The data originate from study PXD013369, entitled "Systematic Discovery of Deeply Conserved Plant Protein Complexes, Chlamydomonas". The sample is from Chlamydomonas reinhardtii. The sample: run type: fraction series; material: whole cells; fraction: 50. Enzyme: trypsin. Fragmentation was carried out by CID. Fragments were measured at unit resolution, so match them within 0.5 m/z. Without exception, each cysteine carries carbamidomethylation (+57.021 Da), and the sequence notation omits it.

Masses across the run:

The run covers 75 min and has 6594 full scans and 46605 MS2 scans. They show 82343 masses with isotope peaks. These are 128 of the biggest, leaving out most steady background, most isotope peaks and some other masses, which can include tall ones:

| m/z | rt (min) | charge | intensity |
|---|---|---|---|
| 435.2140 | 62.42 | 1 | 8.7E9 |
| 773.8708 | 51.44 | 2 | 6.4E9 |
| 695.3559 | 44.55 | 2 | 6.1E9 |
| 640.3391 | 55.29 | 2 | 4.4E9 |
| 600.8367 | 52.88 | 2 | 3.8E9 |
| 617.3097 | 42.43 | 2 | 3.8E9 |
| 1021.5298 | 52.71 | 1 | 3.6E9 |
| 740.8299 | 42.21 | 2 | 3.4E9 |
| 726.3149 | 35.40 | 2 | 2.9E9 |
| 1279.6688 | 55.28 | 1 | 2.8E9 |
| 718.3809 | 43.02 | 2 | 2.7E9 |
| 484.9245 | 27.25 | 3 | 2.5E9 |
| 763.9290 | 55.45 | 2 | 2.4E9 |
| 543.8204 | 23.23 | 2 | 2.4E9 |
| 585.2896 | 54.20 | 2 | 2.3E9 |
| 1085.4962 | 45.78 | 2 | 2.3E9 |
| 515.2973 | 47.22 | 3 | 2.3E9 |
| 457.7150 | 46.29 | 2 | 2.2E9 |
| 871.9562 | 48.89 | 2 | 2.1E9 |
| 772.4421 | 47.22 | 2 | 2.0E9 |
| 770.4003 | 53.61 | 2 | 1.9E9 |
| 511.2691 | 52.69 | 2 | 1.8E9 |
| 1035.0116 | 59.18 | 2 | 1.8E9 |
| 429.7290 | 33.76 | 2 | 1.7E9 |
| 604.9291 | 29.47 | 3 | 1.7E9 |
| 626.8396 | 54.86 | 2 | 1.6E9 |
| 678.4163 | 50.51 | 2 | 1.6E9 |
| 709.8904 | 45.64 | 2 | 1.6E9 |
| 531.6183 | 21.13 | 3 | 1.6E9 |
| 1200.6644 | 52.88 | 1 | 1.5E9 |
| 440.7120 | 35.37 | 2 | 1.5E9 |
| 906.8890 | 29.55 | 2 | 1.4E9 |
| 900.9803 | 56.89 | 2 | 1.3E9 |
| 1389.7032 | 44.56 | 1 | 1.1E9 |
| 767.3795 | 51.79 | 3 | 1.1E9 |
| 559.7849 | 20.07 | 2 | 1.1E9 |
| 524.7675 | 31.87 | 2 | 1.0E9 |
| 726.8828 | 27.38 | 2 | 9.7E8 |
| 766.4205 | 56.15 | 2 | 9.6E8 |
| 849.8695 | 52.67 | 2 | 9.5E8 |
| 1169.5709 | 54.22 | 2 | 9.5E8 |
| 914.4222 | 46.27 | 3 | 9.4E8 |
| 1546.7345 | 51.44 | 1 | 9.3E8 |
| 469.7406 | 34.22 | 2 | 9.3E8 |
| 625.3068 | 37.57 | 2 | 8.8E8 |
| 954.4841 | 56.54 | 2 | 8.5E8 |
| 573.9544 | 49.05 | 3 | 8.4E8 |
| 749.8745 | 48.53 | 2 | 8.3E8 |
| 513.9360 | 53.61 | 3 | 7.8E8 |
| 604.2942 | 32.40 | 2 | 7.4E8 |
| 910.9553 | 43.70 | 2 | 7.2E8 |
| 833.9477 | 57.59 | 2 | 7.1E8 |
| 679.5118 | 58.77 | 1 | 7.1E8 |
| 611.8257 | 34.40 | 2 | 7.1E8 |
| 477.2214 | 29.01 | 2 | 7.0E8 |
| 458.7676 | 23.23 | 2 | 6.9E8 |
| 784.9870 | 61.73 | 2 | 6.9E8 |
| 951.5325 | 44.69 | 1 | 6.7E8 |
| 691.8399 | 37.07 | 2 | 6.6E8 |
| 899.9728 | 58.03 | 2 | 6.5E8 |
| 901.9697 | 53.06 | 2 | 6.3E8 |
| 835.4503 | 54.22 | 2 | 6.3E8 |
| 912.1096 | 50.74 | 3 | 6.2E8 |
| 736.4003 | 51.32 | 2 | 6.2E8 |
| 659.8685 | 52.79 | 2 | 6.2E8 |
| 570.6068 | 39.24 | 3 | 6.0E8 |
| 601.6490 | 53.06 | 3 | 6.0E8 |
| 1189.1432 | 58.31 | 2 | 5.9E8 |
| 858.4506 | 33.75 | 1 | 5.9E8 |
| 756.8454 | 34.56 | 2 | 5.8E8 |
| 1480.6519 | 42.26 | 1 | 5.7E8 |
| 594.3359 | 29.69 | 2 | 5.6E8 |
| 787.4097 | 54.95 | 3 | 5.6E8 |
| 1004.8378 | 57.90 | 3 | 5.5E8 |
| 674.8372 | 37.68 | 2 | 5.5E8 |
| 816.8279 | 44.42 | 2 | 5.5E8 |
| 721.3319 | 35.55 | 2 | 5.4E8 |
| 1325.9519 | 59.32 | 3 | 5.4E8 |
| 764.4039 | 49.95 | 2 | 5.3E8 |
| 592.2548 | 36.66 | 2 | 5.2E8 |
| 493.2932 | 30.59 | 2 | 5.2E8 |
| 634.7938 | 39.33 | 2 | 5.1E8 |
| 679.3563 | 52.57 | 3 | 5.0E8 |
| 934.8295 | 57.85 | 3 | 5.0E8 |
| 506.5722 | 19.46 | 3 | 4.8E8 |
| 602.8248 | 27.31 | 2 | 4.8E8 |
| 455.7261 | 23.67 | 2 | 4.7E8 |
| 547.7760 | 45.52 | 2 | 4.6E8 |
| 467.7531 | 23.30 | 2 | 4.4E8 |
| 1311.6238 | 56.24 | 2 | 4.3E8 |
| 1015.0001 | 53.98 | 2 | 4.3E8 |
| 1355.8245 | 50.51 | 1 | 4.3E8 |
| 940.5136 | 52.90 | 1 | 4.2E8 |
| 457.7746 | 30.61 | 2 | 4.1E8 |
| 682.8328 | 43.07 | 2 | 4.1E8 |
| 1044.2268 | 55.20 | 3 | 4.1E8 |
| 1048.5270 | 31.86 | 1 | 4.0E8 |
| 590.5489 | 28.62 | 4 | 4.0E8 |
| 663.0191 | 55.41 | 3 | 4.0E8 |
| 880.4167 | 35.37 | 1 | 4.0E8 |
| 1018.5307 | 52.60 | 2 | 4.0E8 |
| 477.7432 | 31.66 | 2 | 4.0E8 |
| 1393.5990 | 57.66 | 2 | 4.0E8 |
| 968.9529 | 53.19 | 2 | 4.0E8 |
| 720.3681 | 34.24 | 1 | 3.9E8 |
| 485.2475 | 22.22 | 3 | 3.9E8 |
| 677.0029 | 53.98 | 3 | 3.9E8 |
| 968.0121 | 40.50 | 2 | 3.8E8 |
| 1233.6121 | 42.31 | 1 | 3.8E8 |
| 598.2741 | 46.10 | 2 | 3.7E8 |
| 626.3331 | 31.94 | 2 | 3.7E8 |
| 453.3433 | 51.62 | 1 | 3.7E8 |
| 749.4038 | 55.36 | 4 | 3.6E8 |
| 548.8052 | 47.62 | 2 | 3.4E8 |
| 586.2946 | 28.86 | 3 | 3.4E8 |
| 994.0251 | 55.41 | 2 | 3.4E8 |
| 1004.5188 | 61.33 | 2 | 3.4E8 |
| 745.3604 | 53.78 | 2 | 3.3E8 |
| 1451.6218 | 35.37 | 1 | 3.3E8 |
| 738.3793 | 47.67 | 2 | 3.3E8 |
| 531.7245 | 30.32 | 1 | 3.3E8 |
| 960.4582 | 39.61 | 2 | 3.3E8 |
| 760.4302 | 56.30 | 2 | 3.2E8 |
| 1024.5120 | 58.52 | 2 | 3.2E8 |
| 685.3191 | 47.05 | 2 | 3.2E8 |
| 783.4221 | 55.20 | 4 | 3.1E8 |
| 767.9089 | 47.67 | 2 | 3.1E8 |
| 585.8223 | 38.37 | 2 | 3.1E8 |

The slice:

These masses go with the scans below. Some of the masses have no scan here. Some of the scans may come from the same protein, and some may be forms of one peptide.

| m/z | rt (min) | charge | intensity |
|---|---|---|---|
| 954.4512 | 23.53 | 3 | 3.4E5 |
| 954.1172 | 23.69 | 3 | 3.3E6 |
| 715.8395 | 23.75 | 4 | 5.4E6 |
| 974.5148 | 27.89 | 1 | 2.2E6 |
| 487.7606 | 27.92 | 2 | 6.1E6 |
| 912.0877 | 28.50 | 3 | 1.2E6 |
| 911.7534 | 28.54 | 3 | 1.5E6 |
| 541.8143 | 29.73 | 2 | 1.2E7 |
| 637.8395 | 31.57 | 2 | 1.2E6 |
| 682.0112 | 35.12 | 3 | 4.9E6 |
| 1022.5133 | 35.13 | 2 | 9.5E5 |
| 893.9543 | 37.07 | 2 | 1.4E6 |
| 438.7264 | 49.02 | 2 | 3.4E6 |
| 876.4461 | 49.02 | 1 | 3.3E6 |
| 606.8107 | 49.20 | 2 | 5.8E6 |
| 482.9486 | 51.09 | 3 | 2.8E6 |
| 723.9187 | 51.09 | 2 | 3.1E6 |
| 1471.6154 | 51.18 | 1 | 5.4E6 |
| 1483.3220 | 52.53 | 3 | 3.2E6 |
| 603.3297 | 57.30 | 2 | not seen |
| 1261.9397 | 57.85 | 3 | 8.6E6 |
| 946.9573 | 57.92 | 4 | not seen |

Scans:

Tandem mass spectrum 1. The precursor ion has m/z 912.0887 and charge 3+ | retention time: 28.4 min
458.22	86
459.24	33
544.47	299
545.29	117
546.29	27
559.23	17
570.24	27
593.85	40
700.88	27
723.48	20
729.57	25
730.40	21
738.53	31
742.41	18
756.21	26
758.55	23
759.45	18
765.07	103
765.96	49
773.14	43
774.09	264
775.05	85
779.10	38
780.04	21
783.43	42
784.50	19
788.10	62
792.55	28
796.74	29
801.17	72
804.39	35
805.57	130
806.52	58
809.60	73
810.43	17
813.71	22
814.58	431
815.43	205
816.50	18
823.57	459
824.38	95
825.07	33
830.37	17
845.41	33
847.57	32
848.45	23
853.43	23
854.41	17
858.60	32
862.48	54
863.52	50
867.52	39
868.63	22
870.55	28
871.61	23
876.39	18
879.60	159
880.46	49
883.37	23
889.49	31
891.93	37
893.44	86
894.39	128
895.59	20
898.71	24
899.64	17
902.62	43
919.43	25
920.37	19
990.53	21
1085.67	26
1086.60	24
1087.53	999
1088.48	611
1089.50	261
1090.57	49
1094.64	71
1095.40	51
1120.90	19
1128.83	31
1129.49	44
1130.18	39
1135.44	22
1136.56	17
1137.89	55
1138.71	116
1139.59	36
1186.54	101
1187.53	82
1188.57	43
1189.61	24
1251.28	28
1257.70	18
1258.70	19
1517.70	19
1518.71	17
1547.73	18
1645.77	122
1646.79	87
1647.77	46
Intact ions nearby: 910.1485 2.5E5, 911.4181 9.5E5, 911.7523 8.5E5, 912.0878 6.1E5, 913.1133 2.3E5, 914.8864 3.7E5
Peak identities:
545.29	y5
804.39	y7 +CV
919.43	y8 +D
990.53	y9 +A
544.47	y10(2+) +P
858.60	y17(2+)
559.23	b5
845.41	b9
738.53	b16(2+)
774.09	b17(2+) +A
1645.77	b18 +V
823.57	b18(2+)
1094.64	b23(2+)
814.58	b18-H2O(2+)
458.22	y4 or b4
765.07	b17-H2O(2+) or y15(2+)
1087.53	y10 or y23(2+)
546.29	y5+i
1646.79	b18+i
Best hit: KEEATGSAAATEGASNAVPADCVSPEGR isolated at M+2
Probability: 0.98
Source protein: MEKHLA domain-containing protein (CHLRE_03g186000v5, A0A2K3DY23)

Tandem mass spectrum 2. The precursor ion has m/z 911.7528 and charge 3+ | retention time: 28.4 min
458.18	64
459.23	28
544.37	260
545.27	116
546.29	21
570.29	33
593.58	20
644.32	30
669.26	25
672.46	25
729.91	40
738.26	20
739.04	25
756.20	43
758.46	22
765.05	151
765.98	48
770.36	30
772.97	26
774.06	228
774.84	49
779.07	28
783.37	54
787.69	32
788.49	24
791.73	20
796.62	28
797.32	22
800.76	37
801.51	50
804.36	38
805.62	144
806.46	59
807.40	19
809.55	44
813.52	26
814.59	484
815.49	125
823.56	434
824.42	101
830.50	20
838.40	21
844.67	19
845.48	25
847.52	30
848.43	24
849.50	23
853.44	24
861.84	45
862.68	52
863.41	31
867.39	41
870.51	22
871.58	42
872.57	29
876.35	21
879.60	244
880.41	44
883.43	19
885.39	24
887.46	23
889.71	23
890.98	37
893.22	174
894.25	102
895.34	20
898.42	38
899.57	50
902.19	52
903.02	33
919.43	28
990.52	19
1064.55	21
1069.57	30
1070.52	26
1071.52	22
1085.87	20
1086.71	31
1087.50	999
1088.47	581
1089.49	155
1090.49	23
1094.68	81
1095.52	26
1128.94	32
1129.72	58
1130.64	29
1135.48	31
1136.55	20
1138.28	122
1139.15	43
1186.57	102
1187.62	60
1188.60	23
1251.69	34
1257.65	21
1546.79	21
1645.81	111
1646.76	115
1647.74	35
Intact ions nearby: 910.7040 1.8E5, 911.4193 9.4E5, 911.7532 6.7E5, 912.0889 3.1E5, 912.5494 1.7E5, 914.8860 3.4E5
Peak identities:
545.27	y5
644.32	y6 +V
804.36	y7 +C
919.43	y8 +D
990.52	y9 +A
1087.50	y10 +P
544.37	y10(2+)
845.48	b9
1546.79	b17
774.06	b17(2+)
1645.81	b18 +V
823.56	b18(2+)
1094.68	b23(2+)
765.05	b17-H2O(2+)
814.59	b18-H2O(2+)
1138.28	y24(2+) or b24(2+)
546.29	y5+i
1088.47	y10+i
1646.76	b18+i
Best hit: KEEATGSAAATEGASNAVPADCVSPEGR isolated at M+1
Probability: 0.99
Source protein: MEKHLA domain-containing protein (CHLRE_03g186000v5, A0A2K3DY23)

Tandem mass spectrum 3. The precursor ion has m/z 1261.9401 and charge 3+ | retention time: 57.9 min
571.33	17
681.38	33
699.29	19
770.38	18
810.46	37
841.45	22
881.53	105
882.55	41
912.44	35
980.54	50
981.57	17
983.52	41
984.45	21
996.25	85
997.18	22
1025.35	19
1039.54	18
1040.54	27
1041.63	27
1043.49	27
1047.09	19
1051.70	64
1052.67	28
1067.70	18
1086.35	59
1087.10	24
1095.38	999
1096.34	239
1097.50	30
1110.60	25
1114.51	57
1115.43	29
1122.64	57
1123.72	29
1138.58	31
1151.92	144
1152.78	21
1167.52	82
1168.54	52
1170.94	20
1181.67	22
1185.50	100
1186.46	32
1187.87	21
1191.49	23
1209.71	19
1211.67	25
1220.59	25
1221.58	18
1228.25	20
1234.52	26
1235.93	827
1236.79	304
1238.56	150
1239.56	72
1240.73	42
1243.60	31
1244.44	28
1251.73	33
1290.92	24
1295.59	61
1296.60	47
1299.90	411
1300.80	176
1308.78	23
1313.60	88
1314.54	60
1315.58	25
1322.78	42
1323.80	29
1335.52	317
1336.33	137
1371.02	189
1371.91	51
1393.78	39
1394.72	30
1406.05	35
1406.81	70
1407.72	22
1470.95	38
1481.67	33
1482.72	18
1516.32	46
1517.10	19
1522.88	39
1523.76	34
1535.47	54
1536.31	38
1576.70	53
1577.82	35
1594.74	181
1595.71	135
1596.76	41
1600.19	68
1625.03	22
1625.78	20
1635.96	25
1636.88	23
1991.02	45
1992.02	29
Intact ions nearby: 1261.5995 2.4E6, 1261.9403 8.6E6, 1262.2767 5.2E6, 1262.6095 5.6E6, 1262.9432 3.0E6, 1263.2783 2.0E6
Peak identities:
681.38	y6
810.46	y7 +E
881.53	y8 +A
980.54	y9 +V
1051.70	y10 +A
1122.64	y11 +A
1251.73	y12 +E
1322.78	y13 +A
1393.78	y14 +A
1522.88	y15 +E
1635.96	y16 +I
1991.02	y19 +PEE
996.25	y19(2+)
1095.38	y21(2+) +PT
1151.92	y22(2+) +I
1235.93	y24(2+) +PA
1299.90	y26(2+) +AG
1335.52	y27(2+) +A
1371.02	y28(2+) +A
1470.95	y30(2+) +EA
1535.47	y31(2+) +E
1043.49	b10
1114.51	b11 +A
1185.50	b12 +A
1313.60	b14 +AG
1481.67	b16 +PA
1594.74	b17 +I
1167.52	b12-H2O
1238.56	b13-H2O
1295.59	b14-H2O
1576.70	b17-H2O
882.55	y8+i
981.57	y9+i
1052.67	y10+i
1115.43	b11+i
1123.72	y11+i
1168.54	b12-H2O+i
1186.46	b12+i
1239.56	b13-H2O+i
1296.60	b14-H2O+i
1314.54	b14+i
1323.80	y13+i
1394.72	y14+i
1482.72	b16+i
1523.76	y15+i
1577.82	b17-H2O+i
1595.71	b17+i
1636.88	y16+i
1992.02	y19+i
Best hit: GSEPDVEEEAAAAGPAIPTPEEIEAAEAAVAEQAAHVR isolated at M+1
Probability: 0.99
Source protein: MEKHLA domain-containing protein (CHLRE_03g186000v5, A0A2K3DY23)

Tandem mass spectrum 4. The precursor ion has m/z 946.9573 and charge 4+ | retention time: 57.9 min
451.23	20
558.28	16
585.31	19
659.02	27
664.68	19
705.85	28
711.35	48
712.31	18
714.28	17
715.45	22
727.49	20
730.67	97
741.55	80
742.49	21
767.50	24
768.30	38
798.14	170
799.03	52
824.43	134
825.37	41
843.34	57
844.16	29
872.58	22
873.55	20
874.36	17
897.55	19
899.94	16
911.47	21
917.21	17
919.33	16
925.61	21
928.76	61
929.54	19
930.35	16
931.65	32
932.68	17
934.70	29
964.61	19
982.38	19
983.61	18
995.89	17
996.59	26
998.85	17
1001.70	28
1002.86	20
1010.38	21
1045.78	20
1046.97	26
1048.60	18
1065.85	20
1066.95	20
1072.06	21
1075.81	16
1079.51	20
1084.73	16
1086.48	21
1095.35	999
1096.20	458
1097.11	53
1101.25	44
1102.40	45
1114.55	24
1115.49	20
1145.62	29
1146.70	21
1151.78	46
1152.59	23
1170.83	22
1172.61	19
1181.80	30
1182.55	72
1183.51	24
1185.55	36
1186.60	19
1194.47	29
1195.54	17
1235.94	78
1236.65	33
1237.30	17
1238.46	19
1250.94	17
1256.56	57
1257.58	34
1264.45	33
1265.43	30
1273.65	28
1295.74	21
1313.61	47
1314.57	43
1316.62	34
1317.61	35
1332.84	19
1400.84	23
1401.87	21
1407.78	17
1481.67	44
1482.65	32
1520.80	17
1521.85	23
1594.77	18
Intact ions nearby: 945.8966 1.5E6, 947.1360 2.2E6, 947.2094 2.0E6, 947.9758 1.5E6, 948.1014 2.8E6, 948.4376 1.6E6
Peak identities:
1095.35	y21(2+)
730.67	y21(3+)
1151.78	y22(2+) +I
824.43	y24(3+) +PA
843.34	b8
1114.55	b11 +EAA
1185.55	b12 +A
1256.56	b13 +A
1313.61	b14 +G
1481.67	b16 +PA
798.14	b17(2+) +I
844.16	b8+i
1115.49	b11+i
1186.60	b12+i
1314.57	b14+i
1482.65	b16+i
Best hit: GSEPDVEEEAAAAGPAIPTPEEIEAAEAAVAEQAAHVR isolated at M+2
Probability: 0.90
Source protein: MEKHLA domain-containing protein (CHLRE_03g186000v5, A0A2K3DY23)

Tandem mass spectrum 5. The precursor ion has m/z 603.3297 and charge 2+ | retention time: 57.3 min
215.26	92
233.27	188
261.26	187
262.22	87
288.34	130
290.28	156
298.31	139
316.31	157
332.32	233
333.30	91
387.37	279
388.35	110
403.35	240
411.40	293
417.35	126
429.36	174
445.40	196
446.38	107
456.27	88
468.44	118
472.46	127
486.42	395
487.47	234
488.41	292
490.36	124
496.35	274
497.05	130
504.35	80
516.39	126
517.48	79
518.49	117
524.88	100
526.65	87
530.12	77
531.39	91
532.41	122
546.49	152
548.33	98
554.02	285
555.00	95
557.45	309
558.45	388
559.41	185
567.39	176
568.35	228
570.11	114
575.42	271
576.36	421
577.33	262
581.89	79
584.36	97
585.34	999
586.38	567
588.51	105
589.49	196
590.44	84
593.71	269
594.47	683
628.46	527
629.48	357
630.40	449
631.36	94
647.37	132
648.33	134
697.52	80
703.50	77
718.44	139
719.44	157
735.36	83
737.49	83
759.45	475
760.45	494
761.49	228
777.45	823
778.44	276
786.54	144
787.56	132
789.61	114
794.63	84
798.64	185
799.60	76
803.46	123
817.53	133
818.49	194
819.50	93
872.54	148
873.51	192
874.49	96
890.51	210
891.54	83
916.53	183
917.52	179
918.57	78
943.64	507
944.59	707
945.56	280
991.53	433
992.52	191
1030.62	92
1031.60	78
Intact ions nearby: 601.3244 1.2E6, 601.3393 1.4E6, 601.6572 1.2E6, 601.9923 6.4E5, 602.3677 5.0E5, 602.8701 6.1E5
Peak identities:
290.28	y2 +DR
403.35	y3 +I
516.39	y4 +L
630.40	y5 +N
777.45	y6 +F
890.51	y7 +L
991.53	y8 +T
215.26	b2 +DV
316.31	b3 +T
429.36	b4 +L
576.36	b5 +F
803.46	b7 +NL
916.53	b8 +I
298.31	b3-H2O
411.40	b4-H2O
594.47	prec-H2O(2+)
631.36	y5+i
778.44	y6+i
891.54	y7+i
992.52	y8+i
Best hit: DVTLFNLIDR
Probability: 0.99
Source protein: MEKHLA domain-containing protein (CHLRE_03g186000v5, A0A2K3DY23)

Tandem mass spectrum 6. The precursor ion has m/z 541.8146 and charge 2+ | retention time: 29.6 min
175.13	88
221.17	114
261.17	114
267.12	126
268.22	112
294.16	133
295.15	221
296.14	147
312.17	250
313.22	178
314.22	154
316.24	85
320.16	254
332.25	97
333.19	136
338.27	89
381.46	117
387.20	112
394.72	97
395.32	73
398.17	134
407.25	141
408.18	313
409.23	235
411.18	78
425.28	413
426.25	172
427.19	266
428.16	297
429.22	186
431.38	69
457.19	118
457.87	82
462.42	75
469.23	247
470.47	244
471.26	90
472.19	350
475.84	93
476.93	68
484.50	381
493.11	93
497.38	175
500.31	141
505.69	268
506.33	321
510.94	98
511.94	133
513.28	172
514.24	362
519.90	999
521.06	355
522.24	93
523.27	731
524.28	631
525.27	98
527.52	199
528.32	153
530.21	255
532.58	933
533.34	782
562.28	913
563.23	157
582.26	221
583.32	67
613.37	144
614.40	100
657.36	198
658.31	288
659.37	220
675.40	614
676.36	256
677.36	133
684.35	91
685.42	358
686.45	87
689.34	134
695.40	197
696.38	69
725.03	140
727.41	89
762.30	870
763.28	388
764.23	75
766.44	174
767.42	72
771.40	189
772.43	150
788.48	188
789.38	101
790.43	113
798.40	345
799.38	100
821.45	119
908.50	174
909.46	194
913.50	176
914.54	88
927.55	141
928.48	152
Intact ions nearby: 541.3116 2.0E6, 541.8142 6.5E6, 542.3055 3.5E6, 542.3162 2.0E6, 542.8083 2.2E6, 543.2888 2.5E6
Peak identities:
261.17	y2 +NK
398.17	y3 +H
469.23	y4 +A
582.26	y5 +L
695.40	y6 +L
766.44	y7 +A
913.50	y8 +F
316.24	b3 +APF
387.20	b4 +A
500.31	b5 +L
613.37	b6 +L
684.35	b7 +A
821.45	b8 +H
411.18	b8(2+)
532.58	prec-H2O(2+)
583.32	y5+i
696.38	y6+i
767.42	y7+i
914.54	y8+i
Best hit: APFALLAHNK isolated at M+1
Probability: 0.90
Source protein: MEKHLA domain-containing protein (CHLRE_03g186000v5, A0A2K3DY23)

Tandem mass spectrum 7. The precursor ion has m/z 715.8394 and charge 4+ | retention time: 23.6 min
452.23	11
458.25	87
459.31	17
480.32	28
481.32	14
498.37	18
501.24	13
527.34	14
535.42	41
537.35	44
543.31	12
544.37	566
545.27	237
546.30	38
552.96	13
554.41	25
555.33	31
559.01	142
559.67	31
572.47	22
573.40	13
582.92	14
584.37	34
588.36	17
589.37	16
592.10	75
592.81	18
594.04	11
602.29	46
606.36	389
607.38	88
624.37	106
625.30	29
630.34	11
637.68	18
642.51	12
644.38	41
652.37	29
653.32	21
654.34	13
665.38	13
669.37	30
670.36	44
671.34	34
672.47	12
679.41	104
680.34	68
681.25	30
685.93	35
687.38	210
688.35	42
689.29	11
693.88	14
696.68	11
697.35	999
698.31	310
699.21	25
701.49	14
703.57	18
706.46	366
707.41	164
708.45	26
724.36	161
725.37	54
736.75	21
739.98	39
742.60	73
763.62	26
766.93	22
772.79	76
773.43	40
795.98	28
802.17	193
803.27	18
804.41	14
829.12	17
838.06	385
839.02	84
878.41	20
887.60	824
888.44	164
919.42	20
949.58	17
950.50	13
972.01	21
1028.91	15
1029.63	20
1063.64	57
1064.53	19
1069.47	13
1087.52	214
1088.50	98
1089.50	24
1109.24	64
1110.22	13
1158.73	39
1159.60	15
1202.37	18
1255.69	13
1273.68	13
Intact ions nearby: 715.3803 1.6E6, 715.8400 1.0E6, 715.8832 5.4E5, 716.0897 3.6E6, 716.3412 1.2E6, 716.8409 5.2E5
Peak identities:
458.25	y4
644.38	y6 +VS
1087.52	y10
544.37	y10(2+)
687.38	b6
838.06	b18(2+)
559.01	b18(3+)
887.60	b19(2+) +V
624.37	b20(3+) +P
1109.24	b23(2+) +ADC
1158.73	b24(2+) +V
669.37	b6-H2O
670.36	b6-NH3
802.17	b17(2+) or b25(3+)
459.31	y4+i
688.35	b6+i
1088.50	y10+i
Best hit: KKEEATGSAAATEGASNAVPADCVSPEGR
Probability: 0.99
Source protein: MEKHLA domain-containing protein (CHLRE_03g186000v5, A0A2K3DY23)

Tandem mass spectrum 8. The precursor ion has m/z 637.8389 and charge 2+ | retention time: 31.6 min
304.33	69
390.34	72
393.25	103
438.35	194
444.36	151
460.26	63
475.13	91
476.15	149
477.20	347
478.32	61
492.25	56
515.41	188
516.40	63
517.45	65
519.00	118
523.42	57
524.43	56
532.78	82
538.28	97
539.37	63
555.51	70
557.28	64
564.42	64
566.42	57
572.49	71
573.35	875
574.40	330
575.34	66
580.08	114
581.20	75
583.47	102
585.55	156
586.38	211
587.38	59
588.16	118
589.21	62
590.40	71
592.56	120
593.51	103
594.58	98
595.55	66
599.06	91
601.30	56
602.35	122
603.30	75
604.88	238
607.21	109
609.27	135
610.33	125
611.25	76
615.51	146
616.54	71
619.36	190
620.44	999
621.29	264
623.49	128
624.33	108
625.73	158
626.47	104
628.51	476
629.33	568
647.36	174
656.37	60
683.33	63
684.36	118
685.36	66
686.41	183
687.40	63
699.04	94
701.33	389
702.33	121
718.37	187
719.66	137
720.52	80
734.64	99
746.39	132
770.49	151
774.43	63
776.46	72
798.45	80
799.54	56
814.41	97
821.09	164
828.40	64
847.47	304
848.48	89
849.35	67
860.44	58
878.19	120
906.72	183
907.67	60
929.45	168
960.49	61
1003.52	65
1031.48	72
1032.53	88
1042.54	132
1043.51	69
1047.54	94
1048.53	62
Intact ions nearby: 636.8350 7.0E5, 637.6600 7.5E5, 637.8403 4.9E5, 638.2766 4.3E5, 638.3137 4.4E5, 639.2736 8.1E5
Peak identities:
390.34	y3 +QSR
477.20	y4 +S
590.40	y5 +L
647.36	y6 +G
718.37	y7 +A
847.47	y8 +E
960.49	y9 +L
1047.54	y10 +S
557.28	b5
798.45	b8 +AGL
460.26	y4-NH3
573.35	y5-NH3
701.33	y7-NH3
478.32	y4+i
574.40	y5-NH3+i
702.33	y7-NH3+i
848.48	y8+i
1048.53	y10+i
Best hit: INSLEAGLSQSR
Probability: 0.99
Source protein: Peptidase M3A/M3B catalytic domain-containing protein (CHLRE_01g023350v5, A0A2K3E673)

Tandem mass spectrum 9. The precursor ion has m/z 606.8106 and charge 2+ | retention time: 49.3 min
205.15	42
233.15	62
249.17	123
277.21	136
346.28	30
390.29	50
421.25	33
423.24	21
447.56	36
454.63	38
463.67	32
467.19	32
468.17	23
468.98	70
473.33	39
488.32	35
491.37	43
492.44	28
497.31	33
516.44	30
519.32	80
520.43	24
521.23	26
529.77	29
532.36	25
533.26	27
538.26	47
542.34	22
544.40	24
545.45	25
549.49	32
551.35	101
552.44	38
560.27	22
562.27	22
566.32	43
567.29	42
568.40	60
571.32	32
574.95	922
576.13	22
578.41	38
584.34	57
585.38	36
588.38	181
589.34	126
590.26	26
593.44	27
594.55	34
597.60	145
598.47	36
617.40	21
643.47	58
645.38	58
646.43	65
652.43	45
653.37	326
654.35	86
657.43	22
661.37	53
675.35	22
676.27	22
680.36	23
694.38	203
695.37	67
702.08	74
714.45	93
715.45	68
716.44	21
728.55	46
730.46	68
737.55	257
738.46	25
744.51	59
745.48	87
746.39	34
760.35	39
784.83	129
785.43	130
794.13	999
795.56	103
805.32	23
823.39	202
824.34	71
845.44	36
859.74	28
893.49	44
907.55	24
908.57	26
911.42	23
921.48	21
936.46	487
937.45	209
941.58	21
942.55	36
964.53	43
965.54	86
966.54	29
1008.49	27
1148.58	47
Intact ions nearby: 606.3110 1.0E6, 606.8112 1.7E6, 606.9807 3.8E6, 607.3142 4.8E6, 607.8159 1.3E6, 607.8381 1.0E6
Peak identities:
423.24	y3 +FEK
538.26	y4 +D
694.38	y6 +GV
823.39	y7 +E
936.46	y8 +L
277.21	b2 +YL
390.29	b3 +L
519.32	b4 +E
675.35	b6 +GV
521.23	y4-NH3
657.43	b6-H2O
249.17	a2
491.37	a4
597.60	prec-H2O(2+)
520.43	b4+i
695.37	y6+i
824.34	y7+i
Best hit: YLLEGVDFEK
Probability: 0.99
Source protein: MEKHLA domain-containing protein (CHLRE_03g186000v5, A0A2K3DY23)

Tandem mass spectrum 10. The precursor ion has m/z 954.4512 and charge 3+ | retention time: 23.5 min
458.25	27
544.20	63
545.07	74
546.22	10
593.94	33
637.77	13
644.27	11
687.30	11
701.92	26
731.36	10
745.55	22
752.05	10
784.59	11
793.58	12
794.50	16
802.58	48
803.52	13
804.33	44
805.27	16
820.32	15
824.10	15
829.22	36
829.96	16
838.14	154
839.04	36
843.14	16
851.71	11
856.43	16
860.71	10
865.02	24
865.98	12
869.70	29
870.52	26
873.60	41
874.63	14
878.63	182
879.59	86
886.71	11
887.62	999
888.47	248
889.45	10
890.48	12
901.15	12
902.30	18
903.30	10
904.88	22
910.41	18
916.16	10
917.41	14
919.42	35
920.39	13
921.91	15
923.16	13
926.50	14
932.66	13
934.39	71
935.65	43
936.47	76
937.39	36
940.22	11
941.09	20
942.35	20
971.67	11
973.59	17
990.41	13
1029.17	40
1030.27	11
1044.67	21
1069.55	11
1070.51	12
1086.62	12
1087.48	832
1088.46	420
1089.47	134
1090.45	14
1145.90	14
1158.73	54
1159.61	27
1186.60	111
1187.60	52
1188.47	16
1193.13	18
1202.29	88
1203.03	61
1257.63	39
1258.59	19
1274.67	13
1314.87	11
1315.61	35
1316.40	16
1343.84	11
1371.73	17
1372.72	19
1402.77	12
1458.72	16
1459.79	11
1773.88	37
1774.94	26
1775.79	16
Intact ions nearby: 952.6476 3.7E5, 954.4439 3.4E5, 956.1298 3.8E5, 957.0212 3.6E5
Peak identities:
458.25	y4
804.33	y7 +CVS
919.42	y8 +D
1087.48	y10 +PA
544.20	y10(2+)
1186.60	y11 +V
593.94	y11(2+)
1044.67	b11
701.92	b15(2+)
745.55	b16(2+) +S
802.58	b17(2+) +N
838.14	b18(2+) +A
1773.88	b19 +V
887.62	b19(2+)
1029.17	b22(2+) +PAD
1158.73	b24(2+) +CV
1202.29	b25(2+) +S
878.63	b19-H2O(2+)
805.27	y7+i
920.39	y8+i
1088.46	y10+i
1187.60	y11+i
1774.94	b19+i
Best hit: KKEEATGSAAATEGASNAVPADCVSPEGR isolated at M+1
Probability: 0.98
Source protein: MEKHLA domain-containing protein (CHLRE_03g186000v5, A0A2K3DY23)

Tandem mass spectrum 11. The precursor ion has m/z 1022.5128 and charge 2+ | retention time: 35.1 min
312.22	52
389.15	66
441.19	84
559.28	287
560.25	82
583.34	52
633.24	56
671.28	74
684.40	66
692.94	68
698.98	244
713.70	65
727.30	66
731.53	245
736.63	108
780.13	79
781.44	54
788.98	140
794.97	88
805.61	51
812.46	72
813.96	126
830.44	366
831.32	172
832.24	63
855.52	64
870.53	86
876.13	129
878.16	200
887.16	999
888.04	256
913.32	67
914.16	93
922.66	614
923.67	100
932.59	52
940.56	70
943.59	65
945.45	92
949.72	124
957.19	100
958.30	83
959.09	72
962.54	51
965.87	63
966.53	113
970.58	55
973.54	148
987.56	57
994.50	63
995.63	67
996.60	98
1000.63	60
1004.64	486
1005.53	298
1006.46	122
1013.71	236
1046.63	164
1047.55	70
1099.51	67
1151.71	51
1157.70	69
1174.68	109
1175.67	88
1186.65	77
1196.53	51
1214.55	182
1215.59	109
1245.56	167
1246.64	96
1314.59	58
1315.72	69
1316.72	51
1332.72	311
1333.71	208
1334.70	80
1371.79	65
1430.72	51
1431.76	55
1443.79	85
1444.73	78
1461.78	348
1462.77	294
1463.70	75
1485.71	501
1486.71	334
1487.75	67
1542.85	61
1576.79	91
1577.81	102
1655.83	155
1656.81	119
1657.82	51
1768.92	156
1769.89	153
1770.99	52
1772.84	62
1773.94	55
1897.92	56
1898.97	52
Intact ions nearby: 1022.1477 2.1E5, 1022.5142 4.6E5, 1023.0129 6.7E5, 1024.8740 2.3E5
Peak identities:
389.15	y3 +LEK
559.28	y5 +GL
830.44	y7 +RD
945.45	y8 +D
1046.63	y9 +T
1174.68	y10 +Q
1245.56	y11 +A
1332.72	y12 +S
1461.78	y13 +E
731.53	y13(2+)
1576.79	y14 +D
788.98	y14(2+)
1772.84	y16 +PV
887.16	y16(2+)
922.66	y17(2+) +A
583.34	b6
870.53	b9 +ESA
1099.51	b11 +QT
1214.55	b12 +D
1485.71	b14 +RD
1542.85	b15 +G
1655.83	b16 +L
1768.92	b17 +L
1897.92	b18 +E
949.72	b18(2+)
812.46	y7-H2O
1157.70	y10-NH3
1315.72	y12-NH3
1443.79	y13-H2O
878.16	y16-H2O(2+)
957.19	y18-H2O(2+)
781.44	b8-H2O
1196.53	b12-H2O
684.40	a7
970.58	a10
1186.65	a12
1013.71	prec-H2O(2+)
560.25	y5+i
831.32	y7+i
1047.55	y9+i
1175.67	y10+i
1215.59	b12+i
1246.64	y11+i
1316.72	y12-NH3+i
1333.71	y12+i
1462.77	y13+i
1486.71	b14+i
1577.81	y14+i
1656.81	b16+i
1769.89	b17+i
1773.94	y16+i
1898.97	b18+i
Best hit: LSAPVDESAQTDRDGLLEK
Probability: 0.99
Source protein: MEKHLA domain-containing protein (CHLRE_03g186000v5, A0A2K3DY23)

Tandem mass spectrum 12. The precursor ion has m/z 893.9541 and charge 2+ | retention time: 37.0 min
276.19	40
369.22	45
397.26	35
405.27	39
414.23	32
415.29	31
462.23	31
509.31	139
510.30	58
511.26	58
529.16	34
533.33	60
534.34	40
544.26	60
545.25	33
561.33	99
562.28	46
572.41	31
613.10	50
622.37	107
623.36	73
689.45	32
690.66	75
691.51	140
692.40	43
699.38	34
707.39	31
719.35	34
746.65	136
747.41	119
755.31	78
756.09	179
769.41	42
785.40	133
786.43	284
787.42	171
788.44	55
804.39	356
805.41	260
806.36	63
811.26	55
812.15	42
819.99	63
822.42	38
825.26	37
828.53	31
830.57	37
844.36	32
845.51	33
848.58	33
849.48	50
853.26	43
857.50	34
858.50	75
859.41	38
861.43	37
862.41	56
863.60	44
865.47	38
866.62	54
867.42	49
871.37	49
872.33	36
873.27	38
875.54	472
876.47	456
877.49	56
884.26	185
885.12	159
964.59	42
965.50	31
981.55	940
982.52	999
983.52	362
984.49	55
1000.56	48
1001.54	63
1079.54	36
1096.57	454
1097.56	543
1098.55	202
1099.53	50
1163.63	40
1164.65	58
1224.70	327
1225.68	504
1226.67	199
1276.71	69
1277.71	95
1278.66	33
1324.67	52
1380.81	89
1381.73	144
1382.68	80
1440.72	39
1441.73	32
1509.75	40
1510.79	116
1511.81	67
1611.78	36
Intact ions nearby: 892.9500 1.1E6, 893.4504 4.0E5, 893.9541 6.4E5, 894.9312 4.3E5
Peak identities:
510.30	y4
623.36	y5 +I
786.43	y6 +Y
982.52	y8 +PV
1097.56	y9 +D
1225.68	y10 +K
1324.67	y11 +V
1381.73	y12 +G
691.51	y12(2+)
1510.79	y13 +E
756.09	y13(2+)
819.99	y14(2+) +Q
276.19	b2 +FQ
405.27	b3 +E
462.23	b4 +G
561.33	b5 +V
689.45	b6 +K
804.39	b7 +D
1000.56	b9 +PV
1163.63	b10 +Y
1276.71	b11 +I
1611.78	b14 +YGN[+0.9840]
769.41	y6-NH3
1079.54	y9-H2O
544.26	b5-NH3
533.33	a5
562.28	b5+i
983.52	y8+i
1098.55	y9+i
1226.67	y10+i
1382.68	y12+i
1511.81	y13+i
Best hit: FQEGVKDPVYIYGN[+0.9840]R isolated at M+1
Probability: 0.70
Other contenders: FQEGVKDPVYIYGNR isolated at M+2 (confidence 0.15)
The extra dalton could be deamidation or an isotope peak.
Source protein: MEKHLA domain-containing protein (CHLRE_03g186000v5, A0A2K3DY23)

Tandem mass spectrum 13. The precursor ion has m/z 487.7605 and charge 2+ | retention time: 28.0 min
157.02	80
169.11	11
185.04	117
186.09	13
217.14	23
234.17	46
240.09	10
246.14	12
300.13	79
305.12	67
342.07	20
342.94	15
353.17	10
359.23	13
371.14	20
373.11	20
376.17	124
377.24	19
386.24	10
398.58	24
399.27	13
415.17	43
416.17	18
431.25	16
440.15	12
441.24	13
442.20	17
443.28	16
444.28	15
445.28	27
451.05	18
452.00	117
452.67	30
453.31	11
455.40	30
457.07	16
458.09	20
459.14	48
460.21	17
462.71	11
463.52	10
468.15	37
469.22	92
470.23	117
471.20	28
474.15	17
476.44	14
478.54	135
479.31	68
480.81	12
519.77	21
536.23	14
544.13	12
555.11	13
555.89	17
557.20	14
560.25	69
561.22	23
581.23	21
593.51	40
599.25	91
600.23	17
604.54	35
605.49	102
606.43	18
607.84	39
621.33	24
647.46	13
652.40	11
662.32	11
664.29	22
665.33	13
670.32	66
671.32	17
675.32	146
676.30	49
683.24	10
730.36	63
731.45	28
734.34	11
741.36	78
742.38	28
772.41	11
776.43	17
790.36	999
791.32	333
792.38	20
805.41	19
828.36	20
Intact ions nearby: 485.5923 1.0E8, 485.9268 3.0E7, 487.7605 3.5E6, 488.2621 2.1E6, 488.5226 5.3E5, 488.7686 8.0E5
Peak identities:
234.17	y2 +SK
305.12	y3 +A
376.17	y4 +A
560.25	y6 +AL
675.32	y7 +D
790.36	y8 +D
185.04	b2 +AL
300.13	b3 +D
415.17	b4 +D
599.25	b6 +AL
670.32	b7 +A
741.36	b8 +A
217.14	y2-NH3
468.15	b5-H2O
581.23	b6-H2O
157.02	a2
478.54	prec-H2O(2+)
377.24	y4+i
561.22	y6+i
600.23	b6+i
671.32	b7+i
676.30	y7+i
742.38	b8+i
791.32	y8+i
Best hit: ALDDALAASK
Probability: 0.99
Source protein: MEKHLA domain-containing protein (CHLRE_03g186000v5, A0A2K3DY23)

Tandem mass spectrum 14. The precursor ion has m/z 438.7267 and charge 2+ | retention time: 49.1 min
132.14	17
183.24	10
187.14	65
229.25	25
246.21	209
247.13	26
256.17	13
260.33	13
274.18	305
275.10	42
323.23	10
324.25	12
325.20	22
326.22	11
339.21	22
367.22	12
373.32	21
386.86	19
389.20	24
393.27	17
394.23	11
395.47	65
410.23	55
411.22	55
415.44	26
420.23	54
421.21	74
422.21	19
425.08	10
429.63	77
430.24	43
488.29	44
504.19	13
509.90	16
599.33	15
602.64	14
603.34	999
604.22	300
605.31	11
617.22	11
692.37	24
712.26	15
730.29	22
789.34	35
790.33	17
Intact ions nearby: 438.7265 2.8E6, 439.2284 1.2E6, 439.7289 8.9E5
Peak identities:
373.32	y3 +LLK
488.29	y4 +D
603.34	y5 +D
789.34	y6 +W
274.18	b2 +SW
389.20	b3 +D
504.19	b4 +D
730.29	b6 +LL
246.21	a2
429.63	prec-H2O(2+)
604.22	y5+i
790.33	y6+i
Best hit: SWDDLLK
Probability: 0.98
Source protein: MEKHLA domain-containing protein (CHLRE_03g186000v5, A0A2K3DY23)

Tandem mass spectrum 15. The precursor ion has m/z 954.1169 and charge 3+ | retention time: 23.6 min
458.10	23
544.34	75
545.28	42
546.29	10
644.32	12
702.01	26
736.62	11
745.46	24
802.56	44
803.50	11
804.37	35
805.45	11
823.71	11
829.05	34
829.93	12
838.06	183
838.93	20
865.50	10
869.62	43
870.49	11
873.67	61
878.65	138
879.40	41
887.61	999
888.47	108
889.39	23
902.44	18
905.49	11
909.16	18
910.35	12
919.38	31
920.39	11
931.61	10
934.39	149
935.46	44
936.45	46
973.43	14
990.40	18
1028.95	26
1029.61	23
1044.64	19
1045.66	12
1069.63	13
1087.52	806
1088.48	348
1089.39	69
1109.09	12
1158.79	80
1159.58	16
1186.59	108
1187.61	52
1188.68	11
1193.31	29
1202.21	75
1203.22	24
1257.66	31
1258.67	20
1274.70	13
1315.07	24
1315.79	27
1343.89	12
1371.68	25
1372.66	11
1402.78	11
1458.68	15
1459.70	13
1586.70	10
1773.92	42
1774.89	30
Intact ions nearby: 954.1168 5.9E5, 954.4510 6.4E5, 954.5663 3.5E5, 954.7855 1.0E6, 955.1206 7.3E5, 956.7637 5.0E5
The same neutral mass as scan 7, at another charge and at about the same time. The peaks in common include scan 7's b18(2+), b19(2+), b24(2+), y10 and y10(2+).
Peak identities:
804.37	y7
919.38	y8 +D
1087.52	y10 +PA
544.34	y10(2+)
1186.59	y11 +V
1371.68	y13 +NA
1458.68	y14 +S
1274.70	b13
702.01	b15(2+) +GA
745.46	b16(2+) +S
802.56	b17(2+) +N
838.06	b18(2+) +A
1773.92	b19 +V
887.61	b19(2+)
1028.95	b22(2+) +PAD
1158.79	b24(2+) +CV
1202.21	b25(2+) +S
1315.07	b27(2+) +PE
829.05	b18-H2O(2+)
878.65	b19-H2O(2+)
805.45	y7+i
920.39	y8+i
1088.48	y10+i
1187.61	y11+i
1372.66	y13+i
1459.70	y14+i
1774.89	b19+i
Best hit: KKEEATGSAAATEGASNAVPADCVSPEGR
Probability: 0.99
Source protein: MEKHLA domain-containing protein (CHLRE_03g186000v5, A0A2K3DY23)

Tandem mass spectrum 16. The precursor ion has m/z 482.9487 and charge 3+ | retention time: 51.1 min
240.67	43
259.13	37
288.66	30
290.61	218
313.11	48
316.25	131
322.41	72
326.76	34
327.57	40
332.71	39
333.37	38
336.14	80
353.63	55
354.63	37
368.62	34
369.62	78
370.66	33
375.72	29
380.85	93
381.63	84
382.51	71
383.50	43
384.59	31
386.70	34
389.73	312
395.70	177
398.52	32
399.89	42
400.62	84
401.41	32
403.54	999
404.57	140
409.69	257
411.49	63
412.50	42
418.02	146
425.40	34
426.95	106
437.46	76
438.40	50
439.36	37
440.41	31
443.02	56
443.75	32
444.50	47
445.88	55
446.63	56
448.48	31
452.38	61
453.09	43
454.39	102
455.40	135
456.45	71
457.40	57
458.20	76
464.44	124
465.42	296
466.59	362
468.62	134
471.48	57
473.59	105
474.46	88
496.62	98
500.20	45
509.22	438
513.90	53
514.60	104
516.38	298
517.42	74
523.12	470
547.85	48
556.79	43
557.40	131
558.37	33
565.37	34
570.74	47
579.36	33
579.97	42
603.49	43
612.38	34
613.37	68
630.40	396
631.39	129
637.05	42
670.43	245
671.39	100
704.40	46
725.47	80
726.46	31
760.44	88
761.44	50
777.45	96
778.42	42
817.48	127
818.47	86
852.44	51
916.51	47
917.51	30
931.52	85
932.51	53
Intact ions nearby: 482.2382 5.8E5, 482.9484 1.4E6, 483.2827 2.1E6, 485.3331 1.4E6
Against scan 5, this peptide measures about 241.18 Da heavier. The peaks in common include scan 5's y4, y5 and y6. Moved by the same mass: that scan's b3 to 557.40 (b5 here), b4 to 670.43 (b6 here), b5 to 817.48 (b7 here).
Peak identities:
516.38	y4
630.40	y5 +N
777.45	y6 +F
496.62	y8(2+) +TL
557.40	b5
670.43	b6 +L
817.48	b7 +F
931.52	b8 +N
466.59	b8(2+)
523.12	b9(2+) +L
612.38	y5-H2O
760.44	y6-NH3
517.42	y4+i
558.37	b5+i
631.39	y5+i
671.39	b6+i
761.44	y6-NH3+i
778.42	y6+i
818.47	b7+i
932.51	b8+i
Best hit: IKDVTLFNLIDR
Probability: 0.99
Source protein: MEKHLA domain-containing protein (CHLRE_03g186000v5, A0A2K3DY23)

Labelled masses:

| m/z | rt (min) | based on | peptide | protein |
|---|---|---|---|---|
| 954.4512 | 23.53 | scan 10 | KKEEATGSAAATEGASNAVPADCVSPEGR isolated at M+1 | MEKHLA domain-containing protein (A0A2K3DY23) |
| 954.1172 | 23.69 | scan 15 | KKEEATGSAAATEGASNAVPADCVSPEGR | MEKHLA domain-containing protein (A0A2K3DY23) |
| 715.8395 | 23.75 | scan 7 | KKEEATGSAAATEGASNAVPADCVSPEGR | MEKHLA domain-containing protein (A0A2K3DY23) |
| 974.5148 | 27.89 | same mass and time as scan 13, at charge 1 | ALDDALAASK | MEKHLA domain-containing protein (A0A2K3DY23) |
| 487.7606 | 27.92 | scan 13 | ALDDALAASK | MEKHLA domain-containing protein (A0A2K3DY23) |
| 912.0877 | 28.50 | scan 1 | KEEATGSAAATEGASNAVPADCVSPEGR isolated at M+2 | MEKHLA domain-containing protein (A0A2K3DY23) |
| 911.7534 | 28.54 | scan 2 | KEEATGSAAATEGASNAVPADCVSPEGR isolated at M+1 | MEKHLA domain-containing protein (A0A2K3DY23) |
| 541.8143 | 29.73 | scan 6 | APFALLAHNK isolated at M+1 | MEKHLA domain-containing protein (A0A2K3DY23) |
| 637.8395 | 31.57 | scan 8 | INSLEAGLSQSR | Peptidase M3A/M3B catalytic domain-containing protein (A0A2K3E673) |
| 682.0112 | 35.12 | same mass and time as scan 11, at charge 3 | LSAPVDESAQTDRDGLLEK | MEKHLA domain-containing protein (A0A2K3DY23) |
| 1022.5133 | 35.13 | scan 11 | LSAPVDESAQTDRDGLLEK | MEKHLA domain-containing protein (A0A2K3DY23) |
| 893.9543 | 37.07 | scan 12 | FQEGVKDPVYIYGN[+0.9840]R isolated at M+1 (uncertain) | MEKHLA domain-containing protein (A0A2K3DY23) |
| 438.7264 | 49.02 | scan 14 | SWDDLLK | MEKHLA domain-containing protein (A0A2K3DY23) |
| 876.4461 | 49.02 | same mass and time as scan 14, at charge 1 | SWDDLLK | MEKHLA domain-containing protein (A0A2K3DY23) |
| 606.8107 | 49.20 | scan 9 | YLLEGVDFEK | MEKHLA domain-containing protein (A0A2K3DY23) |
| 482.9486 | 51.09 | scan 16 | IKDVTLFNLIDR | MEKHLA domain-containing protein (A0A2K3DY23) |
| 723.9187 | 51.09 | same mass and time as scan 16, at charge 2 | IKDVTLFNLIDR | MEKHLA domain-containing protein (A0A2K3DY23) |
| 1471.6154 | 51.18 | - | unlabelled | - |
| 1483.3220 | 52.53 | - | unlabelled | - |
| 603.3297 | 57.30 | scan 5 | DVTLFNLIDR | MEKHLA domain-containing protein (A0A2K3DY23) |
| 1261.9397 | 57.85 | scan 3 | GSEPDVEEEAAAAGPAIPTPEEIEAAEAAVAEQAAHVR isolated at M+1 | MEKHLA domain-containing protein (A0A2K3DY23) |
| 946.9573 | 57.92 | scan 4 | GSEPDVEEEAAAAGPAIPTPEEIEAAEAAVAEQAAHVR isolated at M+2 | MEKHLA domain-containing protein (A0A2K3DY23) |

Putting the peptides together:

- Scans 1, 2, 3, 4, 5, 6, 7, 9, 10, 11, 12, 13, 14, 15 and 16: 11 peptides of MEKHLA domain-containing protein (CHLRE_03g186000v5, A0A2K3DY23). These scans cover residues 61-89, 106-115, 123-147, 156-162, 167-185, 209-220, 246-283 and 318-327 of its 336 residues.